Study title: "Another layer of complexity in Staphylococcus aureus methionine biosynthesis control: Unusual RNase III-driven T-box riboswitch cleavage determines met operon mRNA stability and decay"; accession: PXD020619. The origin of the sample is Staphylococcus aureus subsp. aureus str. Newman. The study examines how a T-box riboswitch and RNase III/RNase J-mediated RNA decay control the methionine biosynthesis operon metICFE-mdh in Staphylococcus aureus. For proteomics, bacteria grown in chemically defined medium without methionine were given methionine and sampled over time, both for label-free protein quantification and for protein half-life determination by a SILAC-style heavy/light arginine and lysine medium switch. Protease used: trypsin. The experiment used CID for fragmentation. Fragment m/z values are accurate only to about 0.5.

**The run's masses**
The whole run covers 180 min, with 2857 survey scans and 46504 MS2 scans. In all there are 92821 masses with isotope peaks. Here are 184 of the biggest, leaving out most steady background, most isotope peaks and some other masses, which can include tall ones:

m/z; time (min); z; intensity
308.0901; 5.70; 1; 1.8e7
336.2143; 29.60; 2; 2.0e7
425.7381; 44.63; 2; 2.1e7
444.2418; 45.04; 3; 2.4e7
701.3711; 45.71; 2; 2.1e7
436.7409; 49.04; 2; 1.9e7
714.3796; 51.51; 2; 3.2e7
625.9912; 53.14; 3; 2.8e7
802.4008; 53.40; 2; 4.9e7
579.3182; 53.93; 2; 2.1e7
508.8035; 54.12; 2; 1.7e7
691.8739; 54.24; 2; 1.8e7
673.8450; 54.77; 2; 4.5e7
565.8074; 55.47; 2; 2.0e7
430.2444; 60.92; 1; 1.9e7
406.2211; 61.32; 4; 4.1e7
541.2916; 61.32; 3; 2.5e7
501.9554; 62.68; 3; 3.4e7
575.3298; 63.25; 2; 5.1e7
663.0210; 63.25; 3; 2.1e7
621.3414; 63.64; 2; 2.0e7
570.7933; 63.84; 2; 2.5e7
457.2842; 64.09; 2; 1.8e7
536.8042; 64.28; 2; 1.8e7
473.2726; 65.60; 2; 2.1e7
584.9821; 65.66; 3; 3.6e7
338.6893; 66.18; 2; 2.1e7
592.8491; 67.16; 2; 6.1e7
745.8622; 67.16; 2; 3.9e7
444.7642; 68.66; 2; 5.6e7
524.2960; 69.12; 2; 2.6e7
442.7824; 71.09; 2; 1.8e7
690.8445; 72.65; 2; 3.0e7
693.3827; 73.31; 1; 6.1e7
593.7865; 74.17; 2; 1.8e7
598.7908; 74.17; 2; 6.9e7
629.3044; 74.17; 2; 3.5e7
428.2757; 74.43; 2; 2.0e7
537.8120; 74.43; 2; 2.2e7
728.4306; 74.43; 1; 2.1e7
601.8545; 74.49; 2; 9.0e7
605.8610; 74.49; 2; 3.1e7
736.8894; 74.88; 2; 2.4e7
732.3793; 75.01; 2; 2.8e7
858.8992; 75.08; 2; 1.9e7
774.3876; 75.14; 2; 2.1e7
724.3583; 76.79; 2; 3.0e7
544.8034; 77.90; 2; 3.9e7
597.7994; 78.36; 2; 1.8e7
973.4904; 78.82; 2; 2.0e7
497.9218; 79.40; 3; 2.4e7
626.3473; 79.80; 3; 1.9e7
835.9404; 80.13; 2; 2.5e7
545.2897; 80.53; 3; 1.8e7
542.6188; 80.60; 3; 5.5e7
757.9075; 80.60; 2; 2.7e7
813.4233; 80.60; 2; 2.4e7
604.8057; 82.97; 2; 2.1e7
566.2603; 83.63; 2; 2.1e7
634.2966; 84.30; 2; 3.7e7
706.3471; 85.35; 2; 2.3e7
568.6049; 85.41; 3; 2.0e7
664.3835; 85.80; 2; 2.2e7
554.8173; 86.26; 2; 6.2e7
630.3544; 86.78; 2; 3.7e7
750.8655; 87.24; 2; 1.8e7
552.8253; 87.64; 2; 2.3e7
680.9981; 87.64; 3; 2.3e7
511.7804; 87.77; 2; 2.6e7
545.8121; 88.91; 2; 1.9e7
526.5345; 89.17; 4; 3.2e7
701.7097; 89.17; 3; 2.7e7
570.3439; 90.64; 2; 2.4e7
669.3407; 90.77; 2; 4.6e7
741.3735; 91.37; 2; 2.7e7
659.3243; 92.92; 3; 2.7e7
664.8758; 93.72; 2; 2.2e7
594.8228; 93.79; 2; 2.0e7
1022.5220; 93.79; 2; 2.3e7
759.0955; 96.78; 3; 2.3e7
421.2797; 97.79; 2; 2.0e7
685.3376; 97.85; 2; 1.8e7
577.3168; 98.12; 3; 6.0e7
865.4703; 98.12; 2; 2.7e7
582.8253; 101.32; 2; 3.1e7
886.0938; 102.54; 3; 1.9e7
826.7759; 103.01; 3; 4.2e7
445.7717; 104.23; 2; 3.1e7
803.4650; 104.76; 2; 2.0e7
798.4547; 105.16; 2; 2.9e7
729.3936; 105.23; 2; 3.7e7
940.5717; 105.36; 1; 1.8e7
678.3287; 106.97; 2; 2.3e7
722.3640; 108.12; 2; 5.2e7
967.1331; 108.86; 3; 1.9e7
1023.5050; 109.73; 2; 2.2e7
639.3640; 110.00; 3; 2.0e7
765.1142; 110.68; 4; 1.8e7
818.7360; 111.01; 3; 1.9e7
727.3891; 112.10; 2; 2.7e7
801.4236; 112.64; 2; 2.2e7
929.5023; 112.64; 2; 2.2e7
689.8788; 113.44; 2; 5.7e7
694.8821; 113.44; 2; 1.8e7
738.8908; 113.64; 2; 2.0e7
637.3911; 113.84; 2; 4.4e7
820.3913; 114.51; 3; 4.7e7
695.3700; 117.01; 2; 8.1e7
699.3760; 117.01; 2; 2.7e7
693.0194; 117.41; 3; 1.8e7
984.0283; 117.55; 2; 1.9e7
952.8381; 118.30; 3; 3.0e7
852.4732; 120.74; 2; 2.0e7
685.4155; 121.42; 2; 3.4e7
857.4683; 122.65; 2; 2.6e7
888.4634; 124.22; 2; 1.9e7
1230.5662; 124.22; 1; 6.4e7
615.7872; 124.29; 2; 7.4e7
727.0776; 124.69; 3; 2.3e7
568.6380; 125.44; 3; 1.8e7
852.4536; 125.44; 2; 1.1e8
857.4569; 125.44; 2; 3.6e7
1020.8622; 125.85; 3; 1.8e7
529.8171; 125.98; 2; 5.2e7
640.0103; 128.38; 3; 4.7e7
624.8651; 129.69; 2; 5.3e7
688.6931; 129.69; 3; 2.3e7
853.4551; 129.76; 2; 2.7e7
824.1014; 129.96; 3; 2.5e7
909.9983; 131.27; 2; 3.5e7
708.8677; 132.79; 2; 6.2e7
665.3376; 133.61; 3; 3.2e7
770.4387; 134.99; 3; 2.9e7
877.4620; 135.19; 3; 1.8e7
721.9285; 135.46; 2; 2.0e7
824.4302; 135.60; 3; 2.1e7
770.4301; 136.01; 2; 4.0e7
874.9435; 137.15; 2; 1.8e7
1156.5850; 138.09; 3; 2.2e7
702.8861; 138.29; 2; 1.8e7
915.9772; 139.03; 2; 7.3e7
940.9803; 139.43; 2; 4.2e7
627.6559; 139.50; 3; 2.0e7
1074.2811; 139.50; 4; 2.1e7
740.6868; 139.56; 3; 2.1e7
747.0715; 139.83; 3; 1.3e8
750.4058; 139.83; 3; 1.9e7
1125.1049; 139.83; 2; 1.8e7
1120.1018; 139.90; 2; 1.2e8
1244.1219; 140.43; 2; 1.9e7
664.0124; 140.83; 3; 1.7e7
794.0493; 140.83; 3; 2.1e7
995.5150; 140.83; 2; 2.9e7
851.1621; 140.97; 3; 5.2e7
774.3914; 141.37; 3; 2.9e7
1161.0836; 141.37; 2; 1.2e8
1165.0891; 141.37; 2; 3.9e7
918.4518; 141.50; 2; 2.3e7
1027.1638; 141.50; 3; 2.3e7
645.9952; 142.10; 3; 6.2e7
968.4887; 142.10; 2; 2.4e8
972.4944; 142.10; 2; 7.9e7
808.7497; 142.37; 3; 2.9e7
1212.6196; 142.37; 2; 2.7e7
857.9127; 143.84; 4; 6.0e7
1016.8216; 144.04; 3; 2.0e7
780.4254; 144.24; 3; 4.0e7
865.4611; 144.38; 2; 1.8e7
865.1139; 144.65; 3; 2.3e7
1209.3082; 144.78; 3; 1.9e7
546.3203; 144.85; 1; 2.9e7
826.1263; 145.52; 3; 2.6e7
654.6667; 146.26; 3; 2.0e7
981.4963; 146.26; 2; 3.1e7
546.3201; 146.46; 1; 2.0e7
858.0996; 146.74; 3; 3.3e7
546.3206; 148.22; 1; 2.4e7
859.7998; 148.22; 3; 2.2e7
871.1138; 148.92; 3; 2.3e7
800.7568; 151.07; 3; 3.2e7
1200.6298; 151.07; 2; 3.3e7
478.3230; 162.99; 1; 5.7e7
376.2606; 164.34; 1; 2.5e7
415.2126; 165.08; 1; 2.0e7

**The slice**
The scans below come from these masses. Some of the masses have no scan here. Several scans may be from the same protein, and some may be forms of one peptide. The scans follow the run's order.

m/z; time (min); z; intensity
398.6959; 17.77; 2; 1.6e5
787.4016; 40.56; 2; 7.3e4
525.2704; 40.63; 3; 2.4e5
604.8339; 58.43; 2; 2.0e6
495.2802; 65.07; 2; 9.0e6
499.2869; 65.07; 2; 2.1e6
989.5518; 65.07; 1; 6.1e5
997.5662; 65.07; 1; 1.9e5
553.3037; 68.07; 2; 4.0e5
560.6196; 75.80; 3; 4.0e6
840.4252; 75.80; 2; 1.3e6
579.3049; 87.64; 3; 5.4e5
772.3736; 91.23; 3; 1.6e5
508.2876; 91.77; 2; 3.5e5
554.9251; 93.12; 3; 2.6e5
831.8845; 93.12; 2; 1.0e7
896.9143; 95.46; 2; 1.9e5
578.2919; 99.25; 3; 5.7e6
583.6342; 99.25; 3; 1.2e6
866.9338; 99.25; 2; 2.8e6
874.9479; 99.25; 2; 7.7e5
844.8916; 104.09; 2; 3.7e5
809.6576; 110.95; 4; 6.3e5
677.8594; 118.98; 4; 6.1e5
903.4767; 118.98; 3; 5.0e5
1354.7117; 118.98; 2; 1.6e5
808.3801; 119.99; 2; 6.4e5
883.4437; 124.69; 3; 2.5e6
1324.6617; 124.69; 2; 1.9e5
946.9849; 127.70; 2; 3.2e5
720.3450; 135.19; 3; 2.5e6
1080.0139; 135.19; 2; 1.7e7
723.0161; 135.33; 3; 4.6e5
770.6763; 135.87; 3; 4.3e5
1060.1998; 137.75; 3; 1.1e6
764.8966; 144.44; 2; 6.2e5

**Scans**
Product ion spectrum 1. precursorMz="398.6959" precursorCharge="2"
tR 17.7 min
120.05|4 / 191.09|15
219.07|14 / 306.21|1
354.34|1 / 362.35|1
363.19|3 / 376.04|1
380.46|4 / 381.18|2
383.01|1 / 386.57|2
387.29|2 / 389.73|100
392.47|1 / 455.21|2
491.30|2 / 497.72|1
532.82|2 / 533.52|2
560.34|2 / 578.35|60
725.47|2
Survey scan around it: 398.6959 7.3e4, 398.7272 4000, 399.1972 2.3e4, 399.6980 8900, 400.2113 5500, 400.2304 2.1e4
Ranked matches:
  AFSENTK, probability 80%
Protein: Transketolase (tkt, P66962), if the peptide is right
Annotated peaks:
491.30	y4
578.35	y5
363.19	y6^2+
219.07	b2
306.21	b3
560.34	y5-18
191.09	a2
389.73	prec-18^2+
120.05	imm. F

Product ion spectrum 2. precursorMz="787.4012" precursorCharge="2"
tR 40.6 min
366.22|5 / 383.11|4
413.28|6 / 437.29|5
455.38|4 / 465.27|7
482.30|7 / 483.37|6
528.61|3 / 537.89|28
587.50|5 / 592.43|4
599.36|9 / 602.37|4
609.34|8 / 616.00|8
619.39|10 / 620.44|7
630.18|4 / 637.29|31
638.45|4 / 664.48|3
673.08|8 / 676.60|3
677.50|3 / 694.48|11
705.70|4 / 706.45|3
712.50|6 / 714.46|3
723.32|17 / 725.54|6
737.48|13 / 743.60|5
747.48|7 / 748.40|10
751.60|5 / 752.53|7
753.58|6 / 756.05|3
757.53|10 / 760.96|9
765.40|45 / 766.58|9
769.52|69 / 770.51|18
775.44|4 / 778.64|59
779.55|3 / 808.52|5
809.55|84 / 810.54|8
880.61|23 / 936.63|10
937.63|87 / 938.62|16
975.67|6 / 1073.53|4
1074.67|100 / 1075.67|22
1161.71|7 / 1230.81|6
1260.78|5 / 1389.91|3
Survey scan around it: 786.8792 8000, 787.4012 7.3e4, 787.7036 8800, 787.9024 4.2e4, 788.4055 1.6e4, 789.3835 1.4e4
Ranked matches:
  AGTNGVHGAPLGEVER[+10.0083], probability 99%
Protein: Transketolase (tkt, P66962)
Annotated peaks:
413.28	y3
599.36	y5
712.50	y6
809.55	y7
880.61	y8
937.63	y9
1074.67	y10
537.89	y10^2+
587.50	y11^2+
1230.81	y12
616.00	y12^2+
673.08	y13^2+
723.32	y14^2+
637.29	b7
765.40	b9
975.67	b11
1161.71	b13
1260.78	b14
1389.91	b15
482.30	b6-18
619.39	b7-18
747.48	b9-18
748.40	b9-17
609.34	a7
737.48	a9
694.48	b8 or y6-18
778.64	prec-18^2+
638.45	b7 isotope
766.58	b9 isotope
810.54	y7 isotope
938.62	y9 isotope
1075.67	y10 isotope

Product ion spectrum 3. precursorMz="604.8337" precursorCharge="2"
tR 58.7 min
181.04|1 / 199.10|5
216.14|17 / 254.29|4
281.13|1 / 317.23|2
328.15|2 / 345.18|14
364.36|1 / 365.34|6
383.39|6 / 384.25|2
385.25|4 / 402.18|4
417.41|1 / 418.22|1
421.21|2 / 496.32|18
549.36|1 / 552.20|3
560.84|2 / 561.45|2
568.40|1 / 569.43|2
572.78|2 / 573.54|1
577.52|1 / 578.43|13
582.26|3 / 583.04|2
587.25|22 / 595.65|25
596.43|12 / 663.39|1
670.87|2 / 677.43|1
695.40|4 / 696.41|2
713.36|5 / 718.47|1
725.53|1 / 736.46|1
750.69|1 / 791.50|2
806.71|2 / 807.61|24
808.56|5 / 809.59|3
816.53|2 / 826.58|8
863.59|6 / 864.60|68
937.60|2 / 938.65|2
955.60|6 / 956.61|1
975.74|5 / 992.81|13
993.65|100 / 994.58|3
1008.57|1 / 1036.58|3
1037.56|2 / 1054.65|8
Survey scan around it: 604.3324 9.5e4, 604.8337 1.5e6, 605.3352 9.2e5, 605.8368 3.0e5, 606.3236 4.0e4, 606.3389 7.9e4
Ranked matches:
  SQEGPTIIEVK[+8.0142], probability 99%
Protein: Transketolase (tkt, P66962)
Annotated peaks:
254.29	y2
383.39	y3
496.32	y4
807.61	y7
864.60	y8
993.65	y9
216.14	b2
345.18	b3
402.18	b4
713.36	b7
826.58	b8
955.60	b9
1054.65	b10
365.34	y3-18
975.74	y9-18
199.10	b2-17
328.15	b3-17
385.25	b4-17
582.26	b6-18
695.40	b7-18
937.60	b9-18
1036.58	b10-18
317.23	a3
595.65	prec-18^2+
938.65	b9-18 isotope
956.61	b9 isotope
994.58	y9 isotope

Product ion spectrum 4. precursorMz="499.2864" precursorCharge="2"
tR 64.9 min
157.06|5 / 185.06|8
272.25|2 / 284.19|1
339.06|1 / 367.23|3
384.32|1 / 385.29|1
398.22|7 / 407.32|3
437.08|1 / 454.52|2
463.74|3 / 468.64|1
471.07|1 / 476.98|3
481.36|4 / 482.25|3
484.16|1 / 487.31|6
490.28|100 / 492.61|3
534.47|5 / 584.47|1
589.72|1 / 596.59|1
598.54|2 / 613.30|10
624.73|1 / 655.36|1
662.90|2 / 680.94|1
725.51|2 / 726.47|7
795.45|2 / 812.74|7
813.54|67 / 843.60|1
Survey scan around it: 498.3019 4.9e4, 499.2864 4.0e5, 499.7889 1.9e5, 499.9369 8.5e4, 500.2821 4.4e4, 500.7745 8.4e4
Ranked matches:
  ALSIDTIEK[+8.0142], probability 99%
Protein: Transketolase (tkt, P66962)
Annotated peaks:
284.19	y2
613.30	y5
726.47	y6
813.54	y7
407.32	y7^2+
463.74	y8^2+
185.06	b2
272.25	b3
385.29	b4
481.36	y4-17
398.22	y7-18^2+
367.23	b4-18
157.06	a2
490.28	prec-18^2+

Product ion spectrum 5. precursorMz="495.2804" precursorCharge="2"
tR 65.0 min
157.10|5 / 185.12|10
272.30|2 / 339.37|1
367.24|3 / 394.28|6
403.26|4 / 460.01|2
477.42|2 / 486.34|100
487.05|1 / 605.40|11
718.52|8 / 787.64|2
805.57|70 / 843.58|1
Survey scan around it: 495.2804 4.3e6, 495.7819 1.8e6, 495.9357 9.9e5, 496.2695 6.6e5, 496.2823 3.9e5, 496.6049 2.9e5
Against scan 4, this peptide measures about 8.01 Da lighter. Recurring here: scan 4's b2 and b3. Moved by the same mass, divided by the ion's charge: scan 4's y5 to 605.40, y6 to 718.52, y7 to 805.57, y7^2+ to 403.26.
Ranked matches:
  ALSIDTIEK, probability 99%
Protein: Transketolase (tkt, P66962)
Annotated peaks:
605.40	y5
718.52	y6
805.57	y7
403.26	y7^2+
185.12	b2
272.30	b3
843.58	b8
394.28	y7-18^2+
367.24	b4-18
157.10	a2
486.34	prec-18^2+

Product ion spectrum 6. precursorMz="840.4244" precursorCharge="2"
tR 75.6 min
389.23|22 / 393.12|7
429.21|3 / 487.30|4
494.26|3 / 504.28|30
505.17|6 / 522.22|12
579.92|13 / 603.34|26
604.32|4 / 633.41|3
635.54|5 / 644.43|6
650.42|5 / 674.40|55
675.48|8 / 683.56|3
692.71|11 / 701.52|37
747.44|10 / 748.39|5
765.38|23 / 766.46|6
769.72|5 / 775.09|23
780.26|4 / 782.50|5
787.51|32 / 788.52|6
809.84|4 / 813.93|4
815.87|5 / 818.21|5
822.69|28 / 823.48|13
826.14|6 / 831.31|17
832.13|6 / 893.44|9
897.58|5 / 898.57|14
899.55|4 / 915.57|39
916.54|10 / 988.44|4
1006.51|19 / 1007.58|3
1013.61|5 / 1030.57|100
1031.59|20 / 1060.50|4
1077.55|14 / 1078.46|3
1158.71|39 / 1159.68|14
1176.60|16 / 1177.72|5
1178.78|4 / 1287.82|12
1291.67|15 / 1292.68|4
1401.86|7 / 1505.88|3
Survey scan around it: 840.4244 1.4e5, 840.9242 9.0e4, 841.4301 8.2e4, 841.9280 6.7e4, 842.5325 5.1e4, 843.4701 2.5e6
Ranked matches:
  MFNEKDQLAVDTLR, probability 99%
Protein: Transketolase (tkt, P66962)
Annotated peaks:
389.23	y3
603.34	y5
674.40	y6
787.51	y7
915.57	y8
1030.57	y9
1158.71	y10
1287.82	y11
644.43	y11^2+
1401.86	y12
701.52	y12^2+
775.09	y13^2+
393.12	b3
522.22	b4
650.42	b5
765.38	b6
893.44	b7
1006.51	b8
1077.55	b9
1176.60	b10
1291.67	b11
1505.88	b13
487.30	y4-17
897.58	y8-18
898.57	y8-17
1013.61	y9-17
633.41	b5-17
747.44	b6-18
988.44	b8-18
1060.50	b9-17
494.26	a4
504.28	y4 or b4-18
579.92	y10^2+ or b10-18^2+
831.31	prec-18^2+
604.32	y5 isotope
675.48	y6 isotope
766.46	b6 isotope
788.52	y7 isotope
899.55	y8-17 isotope
916.54	y8 isotope
1007.58	b8 isotope
1031.59	y9 isotope
1078.46	b9 isotope
1159.68	y10 isotope
1177.72	b10 isotope
1292.68	b11 isotope

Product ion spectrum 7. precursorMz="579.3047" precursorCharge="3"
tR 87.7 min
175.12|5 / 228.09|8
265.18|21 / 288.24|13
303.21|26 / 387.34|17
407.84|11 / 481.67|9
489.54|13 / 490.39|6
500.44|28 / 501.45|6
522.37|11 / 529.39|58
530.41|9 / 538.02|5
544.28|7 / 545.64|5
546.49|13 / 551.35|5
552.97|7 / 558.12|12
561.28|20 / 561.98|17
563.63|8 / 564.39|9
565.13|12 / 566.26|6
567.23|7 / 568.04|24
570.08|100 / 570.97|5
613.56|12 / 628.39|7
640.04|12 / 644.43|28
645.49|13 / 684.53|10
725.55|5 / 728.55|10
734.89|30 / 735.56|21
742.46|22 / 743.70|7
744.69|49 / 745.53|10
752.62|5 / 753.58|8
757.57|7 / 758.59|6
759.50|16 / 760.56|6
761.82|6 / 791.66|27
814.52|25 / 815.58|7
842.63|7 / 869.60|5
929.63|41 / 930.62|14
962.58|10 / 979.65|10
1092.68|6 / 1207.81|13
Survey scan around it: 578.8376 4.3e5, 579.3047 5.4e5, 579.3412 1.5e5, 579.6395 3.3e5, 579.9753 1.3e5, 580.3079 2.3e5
Ranked matches:
  [+26.0157]-KLTFENYGLDPEKR, probability 85%
Protein: Transketolase (tkt, P66962)
Annotated peaks:
175.12	y1
303.21	y2
529.39	y4
265.18	y4^2+
644.43	y5
757.57	y6
814.52	y7
489.54	y8^2+
546.49	y9^2+
684.53	y11^2+
734.89	y12^2+
791.66	y13^2+
759.50	b6
979.65	b8
1092.68	b9
1207.81	b10
628.39	b5-17
742.46	b6-17
962.58	b8-17
407.84	y7^2+ or y10^3+
530.41	y4 isotope
760.56	b6 isotope
815.58	y7 isotope

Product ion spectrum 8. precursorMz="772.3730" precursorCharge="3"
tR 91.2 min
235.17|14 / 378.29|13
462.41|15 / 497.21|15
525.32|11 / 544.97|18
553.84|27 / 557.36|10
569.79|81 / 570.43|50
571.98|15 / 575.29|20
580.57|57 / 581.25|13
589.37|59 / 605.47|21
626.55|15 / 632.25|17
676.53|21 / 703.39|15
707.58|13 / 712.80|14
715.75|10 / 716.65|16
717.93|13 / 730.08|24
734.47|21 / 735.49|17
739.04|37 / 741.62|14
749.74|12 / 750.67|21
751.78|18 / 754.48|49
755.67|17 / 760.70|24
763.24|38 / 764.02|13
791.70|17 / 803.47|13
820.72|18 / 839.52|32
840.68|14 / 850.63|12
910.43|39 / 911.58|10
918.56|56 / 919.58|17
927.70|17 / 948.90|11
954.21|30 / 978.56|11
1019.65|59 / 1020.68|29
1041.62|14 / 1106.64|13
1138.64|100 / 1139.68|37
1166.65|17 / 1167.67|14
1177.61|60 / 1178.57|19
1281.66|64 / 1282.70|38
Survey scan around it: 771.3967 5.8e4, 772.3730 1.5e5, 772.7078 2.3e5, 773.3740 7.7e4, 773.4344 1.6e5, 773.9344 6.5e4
Ranked matches:
  ANSGHPGLPM[+15.9949]GAAPMAYTLWTR, probability 98%
Protein: Transketolase (tkt, P66962)
Annotated peaks:
462.41	y3
575.29	y4
676.53	y5
839.52	y6
910.43	y7
1041.62	y8
1138.64	y9
569.79	y9^2+
605.47	y10^2+
791.70	y14^2+
734.47	b8
978.56	b10
1106.64	b12
553.84	b12^2+
1177.61	b13
589.37	b13^2+
703.39	b15^2+
739.04	b16^2+
820.72	b17^2+
927.70	b19^2+
557.36	y4-18
544.97	b12-18^2+
580.57	b13-18^2+
730.08	b16-18^2+
918.56	b19-18^2+
803.47	a9
840.68	y6 isotope
911.58	y7 isotope
1139.68	y9 isotope
1178.57	b13 isotope

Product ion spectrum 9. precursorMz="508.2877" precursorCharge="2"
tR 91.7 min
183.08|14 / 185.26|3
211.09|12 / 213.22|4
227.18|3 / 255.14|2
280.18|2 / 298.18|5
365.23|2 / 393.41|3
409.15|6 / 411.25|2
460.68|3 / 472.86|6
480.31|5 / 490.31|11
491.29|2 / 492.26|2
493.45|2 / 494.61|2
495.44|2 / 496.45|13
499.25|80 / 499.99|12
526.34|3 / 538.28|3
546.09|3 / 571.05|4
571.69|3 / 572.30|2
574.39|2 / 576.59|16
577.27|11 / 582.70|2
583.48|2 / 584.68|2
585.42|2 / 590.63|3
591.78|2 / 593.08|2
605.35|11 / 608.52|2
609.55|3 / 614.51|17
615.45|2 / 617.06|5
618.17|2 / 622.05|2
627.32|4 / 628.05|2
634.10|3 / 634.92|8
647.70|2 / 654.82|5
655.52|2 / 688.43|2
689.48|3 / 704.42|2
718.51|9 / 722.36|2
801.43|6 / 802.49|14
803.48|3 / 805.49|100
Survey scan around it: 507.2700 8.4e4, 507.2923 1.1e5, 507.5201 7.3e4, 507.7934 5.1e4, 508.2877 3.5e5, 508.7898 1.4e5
Against scan 5, this peptide measures about 26.01 Da heavier. Recurring here: that scan's y5, y6 and y7. Moved by the same mass: that scan's b2 to 211.09, b3 to 298.18.
Ranked matches:
  [+26.0157]-ALSIDTIEK, probability 70%
Protein: Transketolase (tkt, P66962), if the peptide is right
Annotated peaks:
490.31	y4
605.35	y5
718.51	y6
805.49	y7
211.09	b2
298.18	b3
411.25	b4
526.34	b5
627.32	b6
280.18	b3-18
183.08	a2
499.25	prec-18^2+
491.29	y4 isotope

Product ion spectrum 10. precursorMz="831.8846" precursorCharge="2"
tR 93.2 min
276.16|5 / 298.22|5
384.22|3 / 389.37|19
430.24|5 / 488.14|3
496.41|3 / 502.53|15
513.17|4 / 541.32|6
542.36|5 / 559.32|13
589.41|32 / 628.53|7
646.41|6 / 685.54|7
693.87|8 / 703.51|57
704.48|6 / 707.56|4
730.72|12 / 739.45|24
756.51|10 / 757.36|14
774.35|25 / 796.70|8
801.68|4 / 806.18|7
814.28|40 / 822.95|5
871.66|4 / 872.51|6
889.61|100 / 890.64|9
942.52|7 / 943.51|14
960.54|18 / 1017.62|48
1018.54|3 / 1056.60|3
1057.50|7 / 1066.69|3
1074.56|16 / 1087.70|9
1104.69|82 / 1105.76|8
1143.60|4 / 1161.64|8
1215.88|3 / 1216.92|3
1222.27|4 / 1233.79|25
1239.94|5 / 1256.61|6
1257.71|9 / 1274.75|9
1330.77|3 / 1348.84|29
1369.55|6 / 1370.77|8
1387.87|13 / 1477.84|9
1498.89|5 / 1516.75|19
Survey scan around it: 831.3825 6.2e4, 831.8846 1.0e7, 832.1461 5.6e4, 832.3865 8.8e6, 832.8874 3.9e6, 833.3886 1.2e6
Ranked matches:
  ANEDESQWNSLLEK, probability 99%
Protein: Transketolase (tkt, P66962)
Annotated peaks:
276.16	y2
389.37	y3
502.53	y4
589.41	y5
703.51	y6
889.61	y7
1017.62	y8
1104.69	y9
1233.79	y10
1348.84	y11
1477.84	y12
739.45	y12^2+
796.70	y13^2+
430.24	b4
559.32	b5
646.41	b6
774.35	b7
960.54	b8
1074.56	b9
1161.64	b10
1274.75	b11
1387.87	b12
1516.75	b13
685.54	y6-18
871.66	y7-18
872.51	y7-17
1087.70	y9-17
1330.77	y11-18
298.22	b3-17
541.32	b5-18
756.51	b7-18
757.36	b7-17
942.52	b8-18
943.51	b8-17
1056.60	b9-18
1057.50	b9-17
1143.60	b10-18
1256.61	b11-18
1257.71	b11-17
1370.77	b12-17
1498.89	b13-18
704.48	y6 isotope
890.64	y7 isotope
1018.54	y8 isotope
1105.76	y9 isotope

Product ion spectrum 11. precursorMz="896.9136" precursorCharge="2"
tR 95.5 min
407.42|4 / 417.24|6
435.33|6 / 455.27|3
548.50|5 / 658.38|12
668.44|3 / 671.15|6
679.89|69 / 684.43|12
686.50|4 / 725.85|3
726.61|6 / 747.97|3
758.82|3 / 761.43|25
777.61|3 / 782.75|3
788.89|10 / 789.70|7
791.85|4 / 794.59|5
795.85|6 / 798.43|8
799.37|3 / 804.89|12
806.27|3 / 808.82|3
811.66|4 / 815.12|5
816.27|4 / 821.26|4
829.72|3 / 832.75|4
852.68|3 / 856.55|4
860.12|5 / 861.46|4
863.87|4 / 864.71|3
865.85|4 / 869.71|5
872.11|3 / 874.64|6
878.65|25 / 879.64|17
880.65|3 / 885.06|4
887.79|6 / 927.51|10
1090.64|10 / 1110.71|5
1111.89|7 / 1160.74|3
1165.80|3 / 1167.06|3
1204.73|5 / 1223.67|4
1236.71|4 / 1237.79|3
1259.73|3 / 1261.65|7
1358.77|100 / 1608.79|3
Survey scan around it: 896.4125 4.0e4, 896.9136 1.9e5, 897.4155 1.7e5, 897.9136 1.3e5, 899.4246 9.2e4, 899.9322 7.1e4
Ranked matches:
  LASYPGNYESYIEMR, probability 99%
Protein: ABC transporter, ATP-binding protein (NWMN_0688, A0A0H3K7H8)
Annotated peaks:
548.50	y4
798.43	y6
927.51	y7
1090.64	y8
1204.73	y9
1261.65	y10
1358.77	y11
679.89	y11^2+
761.43	y12^2+
1608.79	y13
804.89	y13^2+
686.50	b7-17
407.42	a4
799.37	y6 isotope

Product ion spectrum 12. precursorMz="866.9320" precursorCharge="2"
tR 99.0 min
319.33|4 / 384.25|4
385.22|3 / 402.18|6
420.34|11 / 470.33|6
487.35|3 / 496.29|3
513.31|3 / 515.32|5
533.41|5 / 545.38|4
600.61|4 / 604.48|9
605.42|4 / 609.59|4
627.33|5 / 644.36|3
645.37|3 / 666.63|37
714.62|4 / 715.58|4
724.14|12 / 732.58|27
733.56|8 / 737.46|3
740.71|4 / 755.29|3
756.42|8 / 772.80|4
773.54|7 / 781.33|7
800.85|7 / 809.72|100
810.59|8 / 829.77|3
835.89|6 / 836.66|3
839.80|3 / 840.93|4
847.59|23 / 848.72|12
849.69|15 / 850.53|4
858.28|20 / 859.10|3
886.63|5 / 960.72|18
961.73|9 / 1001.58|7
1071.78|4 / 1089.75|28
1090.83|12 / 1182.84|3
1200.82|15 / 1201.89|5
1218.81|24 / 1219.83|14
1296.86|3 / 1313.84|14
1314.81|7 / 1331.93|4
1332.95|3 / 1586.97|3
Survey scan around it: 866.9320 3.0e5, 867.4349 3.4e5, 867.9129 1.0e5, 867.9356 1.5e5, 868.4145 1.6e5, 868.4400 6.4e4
Ranked matches:
  DGNDLEEIDKAITTAK, probability 99%
Protein: Transketolase (tkt, P66962)
Annotated peaks:
319.33	y3
420.34	y4
533.41	y5
604.48	y6
732.58	y7
847.59	y8
960.72	y9
1089.75	y10
1218.81	y11
1331.93	y12
666.63	y12^2+
724.14	y13^2+
809.72	y15^2+
402.18	b4
515.32	b5
644.36	b6
773.54	b7
886.63	b8
1001.58	b9
1586.97	b15
714.62	y7-18
1071.78	y10-18
384.25	b4-18
627.33	b6-17
756.42	b7-17
1296.86	b12-17
487.35	a5
1200.82	y11-18 or b11
1313.84	b12 or y12-18
858.28	prec-18^2+
605.42	y6 isotope
733.56	y7 isotope
848.72	y8 isotope
961.73	y9 isotope
1090.83	y10 isotope
1219.83	y11 isotope
1332.95	y12 isotope

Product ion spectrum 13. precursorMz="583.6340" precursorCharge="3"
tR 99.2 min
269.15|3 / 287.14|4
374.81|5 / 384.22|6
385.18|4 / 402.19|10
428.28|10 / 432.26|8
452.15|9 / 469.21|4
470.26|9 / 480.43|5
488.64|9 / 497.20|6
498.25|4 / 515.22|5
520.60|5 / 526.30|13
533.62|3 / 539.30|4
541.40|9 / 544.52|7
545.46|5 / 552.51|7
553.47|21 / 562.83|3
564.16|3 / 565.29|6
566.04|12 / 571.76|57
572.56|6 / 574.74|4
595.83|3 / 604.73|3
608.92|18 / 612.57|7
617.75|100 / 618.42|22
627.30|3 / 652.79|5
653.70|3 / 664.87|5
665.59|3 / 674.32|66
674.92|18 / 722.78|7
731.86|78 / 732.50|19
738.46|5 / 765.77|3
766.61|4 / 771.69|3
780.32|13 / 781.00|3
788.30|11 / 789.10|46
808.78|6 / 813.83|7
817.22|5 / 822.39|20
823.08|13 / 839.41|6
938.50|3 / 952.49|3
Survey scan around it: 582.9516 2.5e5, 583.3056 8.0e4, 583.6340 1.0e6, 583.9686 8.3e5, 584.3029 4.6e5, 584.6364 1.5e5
Against scan 12, the neutral mass is about 16.03 Da heavier. Shared peaks include that scan's b4 and b5. Moved by the same mass, divided by the ion's charge: that scan's y12^2+ to 674.32, y13^2+ to 731.86.
Ranked matches:
  DGNDLEEIDK[+8.0142]AITTAK[+8.0142], probability 99%
Protein: Transketolase (tkt, P66962)
Annotated peaks:
428.28	y4
541.40	y5
612.57	y6
432.26	y8^2+
553.47	y10^2+
617.75	y11^2+
674.32	y12^2+
731.86	y13^2+
789.10	y14^2+
287.14	b3
402.19	b4
515.22	b5
608.92	y11-18^2+
269.15	b3-18
497.20	b5-18
627.30	b6-17
488.64	y13^3+ or y9^2+

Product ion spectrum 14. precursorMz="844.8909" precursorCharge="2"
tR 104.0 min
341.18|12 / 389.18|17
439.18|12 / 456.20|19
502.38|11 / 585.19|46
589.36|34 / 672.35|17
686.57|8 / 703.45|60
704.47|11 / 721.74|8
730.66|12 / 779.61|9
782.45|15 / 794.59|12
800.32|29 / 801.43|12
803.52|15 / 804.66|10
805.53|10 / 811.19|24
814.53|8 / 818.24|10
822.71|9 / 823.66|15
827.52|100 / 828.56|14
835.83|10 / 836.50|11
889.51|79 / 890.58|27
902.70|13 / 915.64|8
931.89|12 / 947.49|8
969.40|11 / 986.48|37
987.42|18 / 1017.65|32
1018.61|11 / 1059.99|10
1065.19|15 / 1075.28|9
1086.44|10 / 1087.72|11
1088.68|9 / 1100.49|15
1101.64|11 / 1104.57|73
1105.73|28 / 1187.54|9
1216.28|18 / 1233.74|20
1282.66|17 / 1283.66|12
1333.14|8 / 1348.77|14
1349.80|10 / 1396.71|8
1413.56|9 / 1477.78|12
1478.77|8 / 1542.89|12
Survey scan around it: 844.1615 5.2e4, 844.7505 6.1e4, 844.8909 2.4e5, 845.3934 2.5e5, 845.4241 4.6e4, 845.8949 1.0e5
Compared with scan 10, this peptide measures about 26.01 Da heavier. Recurring here: scan 10's y5, y6, y7, y8, y9, y10, y11 and y12. Moved by the same mass: that scan's b4 to 456.20, b5 to 585.19, b6 to 672.35, b7 to 800.32, b8 to 986.48.
Ranked matches:
  [+26.0157]-ANEDESQWNSLLEK, probability 90%
Protein: Transketolase (tkt, P66962)
Annotated peaks:
389.18	y3
502.38	y4
589.36	y5
703.45	y6
889.51	y7
1017.65	y8
1104.57	y9
1233.74	y10
1348.77	y11
1477.78	y12
341.18	b3
456.20	b4
585.19	b5
672.35	b6
800.32	b7
986.48	b8
1100.49	b9
1187.54	b10
1413.56	b12
439.18	b4-17
969.40	b8-17
1282.66	b11-18
1396.71	b12-17
835.83	prec-18^2+
704.47	y6 isotope
801.43	b7 isotope
890.58	y7 isotope
987.42	b8 isotope
1018.61	y8 isotope
1101.64	b9 isotope
1105.73	y9 isotope
1283.66	b11-18 isotope
1349.80	y11 isotope
1478.77	y12 isotope

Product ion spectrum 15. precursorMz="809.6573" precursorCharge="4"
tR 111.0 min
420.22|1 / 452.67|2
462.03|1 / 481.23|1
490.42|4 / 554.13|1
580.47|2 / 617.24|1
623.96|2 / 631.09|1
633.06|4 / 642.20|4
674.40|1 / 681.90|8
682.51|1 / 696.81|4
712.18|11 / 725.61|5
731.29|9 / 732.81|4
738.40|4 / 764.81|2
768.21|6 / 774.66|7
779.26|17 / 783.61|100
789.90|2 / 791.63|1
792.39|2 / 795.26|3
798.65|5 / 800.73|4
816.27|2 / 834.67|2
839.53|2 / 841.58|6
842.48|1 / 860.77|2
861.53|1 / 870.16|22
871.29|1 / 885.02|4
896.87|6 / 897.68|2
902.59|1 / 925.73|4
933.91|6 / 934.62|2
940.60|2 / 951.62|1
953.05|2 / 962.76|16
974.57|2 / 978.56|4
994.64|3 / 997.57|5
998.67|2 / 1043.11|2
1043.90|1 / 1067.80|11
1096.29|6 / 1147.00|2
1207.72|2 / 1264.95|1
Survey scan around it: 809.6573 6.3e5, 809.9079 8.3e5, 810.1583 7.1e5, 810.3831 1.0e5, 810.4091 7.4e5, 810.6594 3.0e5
Ranked matches:
  HTDGVEVTTGPLGQGFAMSVGLALAEDH[+57.0215]LAGK, probability 25%
  HTDGVEVTTGPLGQGFAMSVGLALAED[+57.0215]HLAGK, probability 5%
The site of the modification is ambiguous.
Protein: Transketolase (tkt, P66962), if the peptide is right
Annotated peaks (first sequence):
738.40	b7
839.53	b8
940.60	b9
997.57	b10
633.06	b13^2+
696.81	b14^2+
834.67	b17^2+
998.67	b10 isotope

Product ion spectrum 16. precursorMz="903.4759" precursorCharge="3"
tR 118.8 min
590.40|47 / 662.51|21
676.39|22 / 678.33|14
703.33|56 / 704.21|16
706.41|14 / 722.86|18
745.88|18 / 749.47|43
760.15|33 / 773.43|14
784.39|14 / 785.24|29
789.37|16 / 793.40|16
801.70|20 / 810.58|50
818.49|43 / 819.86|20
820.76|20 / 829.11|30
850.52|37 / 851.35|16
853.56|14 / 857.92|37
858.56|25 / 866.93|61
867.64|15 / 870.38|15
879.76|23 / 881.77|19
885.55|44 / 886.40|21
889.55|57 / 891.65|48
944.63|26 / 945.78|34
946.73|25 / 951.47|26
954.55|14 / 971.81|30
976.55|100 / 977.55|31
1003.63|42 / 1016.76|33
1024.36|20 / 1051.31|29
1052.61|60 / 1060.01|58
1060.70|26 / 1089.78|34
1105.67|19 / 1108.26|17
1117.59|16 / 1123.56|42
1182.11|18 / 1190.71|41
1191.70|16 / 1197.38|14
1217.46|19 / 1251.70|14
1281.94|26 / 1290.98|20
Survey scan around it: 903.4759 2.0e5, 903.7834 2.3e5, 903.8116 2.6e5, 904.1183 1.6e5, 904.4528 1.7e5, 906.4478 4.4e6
Ranked matches:
  KFNSDASKEEGIVLTISADLPFAQK, probability 99%
Protein: Thiol peroxidase (tpx, A0A0H3K8R4)
Annotated peaks:
590.40	y5
818.49	y7
889.55	y8
976.55	y9
1089.78	y10
1190.71	y11
1290.98	y24^2+
760.15	b14^2+
810.58	b15^2+
866.93	b16^2+
1003.63	b19^2+
1060.01	b20^2+
1182.11	b22^2+
703.33	y6 or b13^2+
1281.94	b24^2+ or y24-18^2+
977.55	y9 isotope
1191.70	y11 isotope

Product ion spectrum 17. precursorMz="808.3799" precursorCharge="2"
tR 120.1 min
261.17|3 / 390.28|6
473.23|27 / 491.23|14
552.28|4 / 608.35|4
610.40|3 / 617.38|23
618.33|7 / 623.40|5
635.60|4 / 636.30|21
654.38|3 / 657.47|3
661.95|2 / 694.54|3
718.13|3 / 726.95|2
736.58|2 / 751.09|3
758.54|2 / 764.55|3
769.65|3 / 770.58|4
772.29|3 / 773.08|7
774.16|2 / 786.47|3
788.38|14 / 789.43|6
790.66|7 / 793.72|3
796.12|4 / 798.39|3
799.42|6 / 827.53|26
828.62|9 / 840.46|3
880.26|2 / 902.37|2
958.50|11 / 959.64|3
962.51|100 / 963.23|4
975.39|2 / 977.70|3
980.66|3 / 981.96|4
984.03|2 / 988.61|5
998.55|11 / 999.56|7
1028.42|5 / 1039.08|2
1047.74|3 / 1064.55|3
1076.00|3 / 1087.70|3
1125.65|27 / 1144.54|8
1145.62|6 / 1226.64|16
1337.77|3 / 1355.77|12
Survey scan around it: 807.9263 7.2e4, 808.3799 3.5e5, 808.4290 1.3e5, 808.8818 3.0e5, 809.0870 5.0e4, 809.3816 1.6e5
Ranked matches:
  [+26.0157]-YAETYPELAEEFK, probability 70%
Protein: Transketolase (tkt, P66962), if the peptide is right
Annotated peaks:
552.28	y4
623.40	y5
736.58	y6
962.51	y8
1125.65	y9
1226.64	y10
1355.77	y11
261.17	b2
390.28	b3
491.23	b4
654.38	b5
1064.55	b9
1337.77	y11-18
473.23	b4-18
636.30	b5-18
799.42	prec-18^2+

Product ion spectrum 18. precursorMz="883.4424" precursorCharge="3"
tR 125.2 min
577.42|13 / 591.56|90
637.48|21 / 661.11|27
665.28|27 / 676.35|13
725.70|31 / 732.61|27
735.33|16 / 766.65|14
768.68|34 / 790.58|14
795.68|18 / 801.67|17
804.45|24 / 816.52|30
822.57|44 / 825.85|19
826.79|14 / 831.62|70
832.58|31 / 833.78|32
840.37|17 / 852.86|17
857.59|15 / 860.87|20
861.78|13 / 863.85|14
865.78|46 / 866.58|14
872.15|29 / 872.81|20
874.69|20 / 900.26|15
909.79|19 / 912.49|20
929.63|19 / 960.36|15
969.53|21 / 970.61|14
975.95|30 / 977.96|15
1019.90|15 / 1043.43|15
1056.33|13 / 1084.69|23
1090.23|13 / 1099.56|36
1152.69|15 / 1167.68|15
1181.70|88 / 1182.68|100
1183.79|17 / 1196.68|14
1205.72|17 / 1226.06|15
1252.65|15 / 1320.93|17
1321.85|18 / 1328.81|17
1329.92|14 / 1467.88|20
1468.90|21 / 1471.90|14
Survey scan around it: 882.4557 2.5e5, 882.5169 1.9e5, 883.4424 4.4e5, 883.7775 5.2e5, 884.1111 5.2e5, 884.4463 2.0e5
Ranked matches:
  VVYKEIVSEGTDFPDFDAALAAYK, probability 90%
Protein: Thiol peroxidase (tpx, A0A0H3K8R4)
Annotated peaks:
822.57	y8
969.53	y9
1084.69	y10
1181.70	y11
591.56	y11^2+
1328.81	y12
665.28	y12^2+
801.67	y15^2+
865.78	y16^2+
909.79	y17^2+
1226.06	y22^2+
732.61	b6
831.62	b7
1205.72	b11
1320.93	b12
661.11	b12^2+
1467.88	b13
725.70	b13-18^2+
1090.23	b20-18^2+
832.58	b7 isotope
970.61	y9 isotope
1329.92	y12 isotope
1468.90	b13 isotope

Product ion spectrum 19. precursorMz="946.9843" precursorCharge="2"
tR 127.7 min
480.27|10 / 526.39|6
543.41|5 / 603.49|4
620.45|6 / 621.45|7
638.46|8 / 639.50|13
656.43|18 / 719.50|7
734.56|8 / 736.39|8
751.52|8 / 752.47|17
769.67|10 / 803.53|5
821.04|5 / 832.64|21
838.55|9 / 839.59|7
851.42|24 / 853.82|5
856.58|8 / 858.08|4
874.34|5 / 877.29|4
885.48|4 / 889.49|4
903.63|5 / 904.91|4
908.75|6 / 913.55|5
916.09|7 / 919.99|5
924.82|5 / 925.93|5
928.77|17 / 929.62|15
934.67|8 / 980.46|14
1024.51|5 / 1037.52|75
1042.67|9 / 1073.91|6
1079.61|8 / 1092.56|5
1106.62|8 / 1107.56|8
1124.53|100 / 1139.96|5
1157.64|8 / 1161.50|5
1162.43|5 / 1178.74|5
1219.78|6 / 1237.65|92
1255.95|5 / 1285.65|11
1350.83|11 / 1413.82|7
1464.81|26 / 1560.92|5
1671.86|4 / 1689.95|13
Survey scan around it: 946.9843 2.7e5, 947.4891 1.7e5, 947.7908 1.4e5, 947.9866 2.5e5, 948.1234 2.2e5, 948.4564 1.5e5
Ranked matches:
  TTLLNILSGEDQQFEGK, probability 99%
Protein: ABC transporter, ATP-binding protein (NWMN_0688, A0A0H3K7H8)
Annotated peaks:
480.27	y4
736.39	y6
851.42	y7
980.46	y8
1037.52	y9
1124.53	y10
1237.65	y11
1350.83	y12
1464.81	y13
543.41	b5
656.43	b6
769.67	b7
856.58	b8
913.55	b9
1042.67	b10
1157.64	b11
1285.65	b12
1413.82	b13
1560.92	b14
1689.95	b15
1106.62	y10-18
526.39	b5-17
638.46	b6-18
639.50	b6-17
751.52	b7-18
752.47	b7-17
838.55	b8-18
1671.86	b15-18

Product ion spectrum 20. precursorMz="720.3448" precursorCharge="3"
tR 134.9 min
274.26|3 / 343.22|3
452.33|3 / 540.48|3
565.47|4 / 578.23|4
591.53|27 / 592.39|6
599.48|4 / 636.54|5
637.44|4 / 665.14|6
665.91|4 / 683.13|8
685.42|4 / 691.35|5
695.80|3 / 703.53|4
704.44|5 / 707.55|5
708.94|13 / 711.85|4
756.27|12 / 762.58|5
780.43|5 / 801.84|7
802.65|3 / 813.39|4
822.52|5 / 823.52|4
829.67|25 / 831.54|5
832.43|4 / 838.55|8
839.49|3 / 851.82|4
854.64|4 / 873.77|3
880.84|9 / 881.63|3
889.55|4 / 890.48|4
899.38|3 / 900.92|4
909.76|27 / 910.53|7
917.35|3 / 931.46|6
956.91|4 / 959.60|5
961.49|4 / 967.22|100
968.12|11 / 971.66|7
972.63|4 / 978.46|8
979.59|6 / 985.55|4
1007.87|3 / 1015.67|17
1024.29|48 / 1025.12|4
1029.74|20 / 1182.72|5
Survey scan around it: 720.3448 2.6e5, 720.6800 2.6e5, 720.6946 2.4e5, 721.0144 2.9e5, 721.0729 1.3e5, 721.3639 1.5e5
Against scan 18, this peptide measures about 489.29 Da lighter. Recurring here: that scan's y8, y11^2+, y12^2+ and y17^2+. Moved by the same mass: scan 18's b12 to 831.54 (b8 here), b13 to 978.46 (b9 here).
Ranked matches:
  EIVSEGTDFPDFDAALAAYK, probability 99%
Protein: Thiol peroxidase (tpx, A0A0H3K8R4)
Annotated peaks:
452.33	y4
565.47	y5
636.54	y6
707.55	y7
822.52	y8
591.53	y11^2+
665.14	y12^2+
909.76	y17^2+
1015.67	y19^2+
831.54	b8
978.46	b9
880.84	b17-18^2+
832.43	b8 isotope

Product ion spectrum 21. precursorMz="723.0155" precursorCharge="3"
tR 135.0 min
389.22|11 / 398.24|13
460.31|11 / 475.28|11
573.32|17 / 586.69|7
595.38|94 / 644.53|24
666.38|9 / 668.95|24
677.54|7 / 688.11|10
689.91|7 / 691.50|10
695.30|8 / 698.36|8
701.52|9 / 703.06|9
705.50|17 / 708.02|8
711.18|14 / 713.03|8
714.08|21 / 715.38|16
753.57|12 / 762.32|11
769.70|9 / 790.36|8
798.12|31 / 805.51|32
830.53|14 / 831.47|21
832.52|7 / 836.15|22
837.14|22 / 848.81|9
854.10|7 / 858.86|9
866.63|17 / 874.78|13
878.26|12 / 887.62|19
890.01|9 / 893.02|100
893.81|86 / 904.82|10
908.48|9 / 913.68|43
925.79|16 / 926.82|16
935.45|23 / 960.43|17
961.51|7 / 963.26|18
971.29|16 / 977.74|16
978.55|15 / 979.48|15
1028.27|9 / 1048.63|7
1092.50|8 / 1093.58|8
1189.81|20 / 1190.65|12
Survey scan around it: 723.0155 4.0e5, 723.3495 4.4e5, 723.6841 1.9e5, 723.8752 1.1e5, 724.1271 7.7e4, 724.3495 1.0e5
Compared with scan 20, this peptide measures about 8.01 Da heavier. Shared peaks include that scan's b8. Moved by the same mass: that scan's y4 to 460.31, y5 to 573.32, y6 to 644.53, y7 to 715.38, y8 to 830.53.
Ranked matches:
  EIVSEGTDFPDFDAALAAYK[+8.0142], probability 99%
Protein: Thiol peroxidase (tpx, A0A0H3K8R4)
Annotated peaks:
389.22	y3
460.31	y4
573.32	y5
644.53	y6
715.38	y7
830.53	y8
977.74	y9
1092.50	y10
1189.81	y11
595.38	y11^2+
668.95	y12^2+
805.51	y15^2+
913.68	y17^2+
963.26	y18^2+
831.47	b8
798.12	b15^2+
890.01	b17^2+
925.79	b18^2+
753.57	b14-18^2+
832.52	b8 isotope

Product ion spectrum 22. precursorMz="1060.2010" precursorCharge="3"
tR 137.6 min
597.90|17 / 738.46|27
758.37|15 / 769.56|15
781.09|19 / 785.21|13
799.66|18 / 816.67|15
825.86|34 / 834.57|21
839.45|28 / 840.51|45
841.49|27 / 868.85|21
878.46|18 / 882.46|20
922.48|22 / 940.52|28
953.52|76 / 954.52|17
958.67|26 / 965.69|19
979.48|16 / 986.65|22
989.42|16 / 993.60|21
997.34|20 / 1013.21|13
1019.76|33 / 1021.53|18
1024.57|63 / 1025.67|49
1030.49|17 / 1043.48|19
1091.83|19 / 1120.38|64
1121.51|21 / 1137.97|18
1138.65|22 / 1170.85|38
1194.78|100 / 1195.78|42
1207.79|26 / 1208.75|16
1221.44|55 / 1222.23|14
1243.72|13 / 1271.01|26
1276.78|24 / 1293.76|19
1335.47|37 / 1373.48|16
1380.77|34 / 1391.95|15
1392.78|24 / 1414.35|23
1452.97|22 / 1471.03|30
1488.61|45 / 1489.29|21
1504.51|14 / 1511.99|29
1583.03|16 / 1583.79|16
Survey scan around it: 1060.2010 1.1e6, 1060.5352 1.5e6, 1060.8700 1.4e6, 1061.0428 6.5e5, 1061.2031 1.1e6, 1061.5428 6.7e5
Ranked matches:
  HTDGVEVTTGPLGQGFAMSVGLALAEDHLAGK, probability 99%
Protein: Transketolase (tkt, P66962)
Annotated peaks:
769.56	y7
840.51	y8
953.52	y9
1024.57	y10
1194.78	y12
597.90	y12^2+
1293.76	y13
1380.77	y14
1511.99	y15
1583.03	y16
986.65	y20^2+
1091.83	y22^2+
1120.38	y23^2+
1170.85	y24^2+
781.09	y24^3+
1221.44	y25^2+
1271.01	y26^2+
1335.47	y27^2+
1471.03	y30^2+
738.46	b7
839.45	b8
940.52	b9
1207.79	b12
1392.78	b14
834.57	b17^2+
1021.53	b21^2+
1452.97	b29^2+
1488.61	b30^2+
1276.78	y13-17
922.48	b9-18
979.48	b10-18
841.49	y8 isotope
954.52	y9 isotope
1025.67	y10 isotope
1195.78	y12 isotope
1208.75	b12 isotope

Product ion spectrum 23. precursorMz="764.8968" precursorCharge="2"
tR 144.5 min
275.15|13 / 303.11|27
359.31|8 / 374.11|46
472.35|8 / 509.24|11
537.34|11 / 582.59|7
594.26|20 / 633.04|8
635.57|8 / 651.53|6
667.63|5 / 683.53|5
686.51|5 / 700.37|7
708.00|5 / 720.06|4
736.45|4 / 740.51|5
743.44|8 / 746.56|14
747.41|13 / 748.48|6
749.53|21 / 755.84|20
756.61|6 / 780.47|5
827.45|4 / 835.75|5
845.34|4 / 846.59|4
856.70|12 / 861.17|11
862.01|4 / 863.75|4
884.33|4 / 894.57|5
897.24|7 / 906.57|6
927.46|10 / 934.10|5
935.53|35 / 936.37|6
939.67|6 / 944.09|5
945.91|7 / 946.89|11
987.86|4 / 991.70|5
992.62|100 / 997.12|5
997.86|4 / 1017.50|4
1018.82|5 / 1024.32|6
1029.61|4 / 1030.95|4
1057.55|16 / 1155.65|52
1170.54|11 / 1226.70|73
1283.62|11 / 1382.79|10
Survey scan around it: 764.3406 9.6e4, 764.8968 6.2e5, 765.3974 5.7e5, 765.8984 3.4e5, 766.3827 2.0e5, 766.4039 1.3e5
Ranked matches:
  [+26.0157]-FEAYGWNYLLVK, probability 90%
Protein: Transketolase (tkt, P66962)
Annotated peaks:
359.31	y3
472.35	y4
635.57	y5
749.53	y6
935.53	y7
992.62	y8
1155.65	y9
1226.70	y10
303.11	b2
374.11	b3
537.34	b4
594.26	b5
780.47	b6
1057.55	b8
1170.54	b9
1283.62	b10
1382.79	b11
275.15	a2
509.24	a4
755.84	prec-18^2+
936.37	y7 isotope

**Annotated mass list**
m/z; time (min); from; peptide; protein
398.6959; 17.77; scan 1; AFSENTK (uncertain); tkt, if the peptide is right
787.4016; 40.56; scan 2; AGTNGVHGAPLGEVER[+10.0083]; tkt
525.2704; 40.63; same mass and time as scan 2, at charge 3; AGTNGVHGAPLGEVER[+10.0083]; tkt
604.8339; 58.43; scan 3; SQEGPTIIEVK[+8.0142]; tkt
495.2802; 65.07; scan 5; ALSIDTIEK; tkt
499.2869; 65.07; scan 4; ALSIDTIEK[+8.0142]; tkt
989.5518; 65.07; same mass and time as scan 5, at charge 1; ALSIDTIEK; tkt
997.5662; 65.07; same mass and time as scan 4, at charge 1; ALSIDTIEK[+8.0142]; tkt
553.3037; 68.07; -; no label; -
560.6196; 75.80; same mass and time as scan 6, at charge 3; MFNEKDQLAVDTLR; tkt
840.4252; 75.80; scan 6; MFNEKDQLAVDTLR; tkt
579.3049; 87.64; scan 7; [+26.0157]-KLTFENYGLDPEKR; tkt
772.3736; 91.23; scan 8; ANSGHPGLPM[+15.9949]GAAPMAYTLWTR; tkt
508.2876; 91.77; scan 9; [+26.0157]-ALSIDTIEK (uncertain); tkt, if the peptide is right
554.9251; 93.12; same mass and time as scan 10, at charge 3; ANEDESQWNSLLEK; tkt
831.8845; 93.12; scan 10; ANEDESQWNSLLEK; tkt
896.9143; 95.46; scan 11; LASYPGNYESYIEMR; ABC transporter, ATP-binding protein (A0A0H3K7H8)
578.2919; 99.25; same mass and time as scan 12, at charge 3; DGNDLEEIDKAITTAK; tkt
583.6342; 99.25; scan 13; DGNDLEEIDK[+8.0142]AITTAK[+8.0142]; tkt
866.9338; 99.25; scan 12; DGNDLEEIDKAITTAK; tkt
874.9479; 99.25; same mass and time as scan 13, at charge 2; DGNDLEEIDK[+8.0142]AITTAK[+8.0142]; tkt
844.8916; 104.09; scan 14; [+26.0157]-ANEDESQWNSLLEK; tkt
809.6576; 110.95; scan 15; HTDGVEVTTGPLGQGFAMSVGLALAEDH[+57.0215]LAGK (only a guess); tkt, if the peptide is right
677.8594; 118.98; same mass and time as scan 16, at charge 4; KFNSDASKEEGIVLTISADLPFAQK; tpx
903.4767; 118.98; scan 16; KFNSDASKEEGIVLTISADLPFAQK; tpx
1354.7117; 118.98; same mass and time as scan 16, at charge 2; KFNSDASKEEGIVLTISADLPFAQK; tpx
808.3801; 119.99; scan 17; [+26.0157]-YAETYPELAEEFK (uncertain); tkt, if the peptide is right
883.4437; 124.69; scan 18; VVYKEIVSEGTDFPDFDAALAAYK; tpx
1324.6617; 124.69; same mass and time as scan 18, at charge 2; VVYKEIVSEGTDFPDFDAALAAYK; tpx
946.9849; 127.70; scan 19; TTLLNILSGEDQQFEGK; ABC transporter, ATP-binding protein (A0A0H3K7H8)
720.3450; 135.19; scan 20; EIVSEGTDFPDFDAALAAYK; tpx
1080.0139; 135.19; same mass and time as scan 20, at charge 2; EIVSEGTDFPDFDAALAAYK; tpx
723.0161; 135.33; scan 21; EIVSEGTDFPDFDAALAAYK[+8.0142]; tpx
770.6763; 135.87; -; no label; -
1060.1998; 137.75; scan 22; HTDGVEVTTGPLGQGFAMSVGLALAEDHLAGK; tkt
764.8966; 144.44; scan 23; [+26.0157]-FEAYGWNYLLVK; tkt

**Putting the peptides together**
- Scans 2, 3, 4, 5, 6, 7, 8, 10, 12, 13, 14, 22 and 23: 10 peptides of Transketolase (tkt, P66962). These scans cover residues 1-45, 106-137, 206-244, 255-284 and 303-316 of its 662 residues. Scans 1, 9, 15 and 17 may belong here too.
- Scans 11 and 19: 2 peptides of ABC transporter, ATP-binding protein (NWMN_0688, A0A0H3K7H8). These scans cover residues 234-248 and 360-376 of its 627 residues.
- Scans 16, 18, 20 and 21: 3 peptides of Thiol peroxidase (tpx, A0A0H3K8R4). These scans cover residues 66-90 and 139-162 of its 164 residues.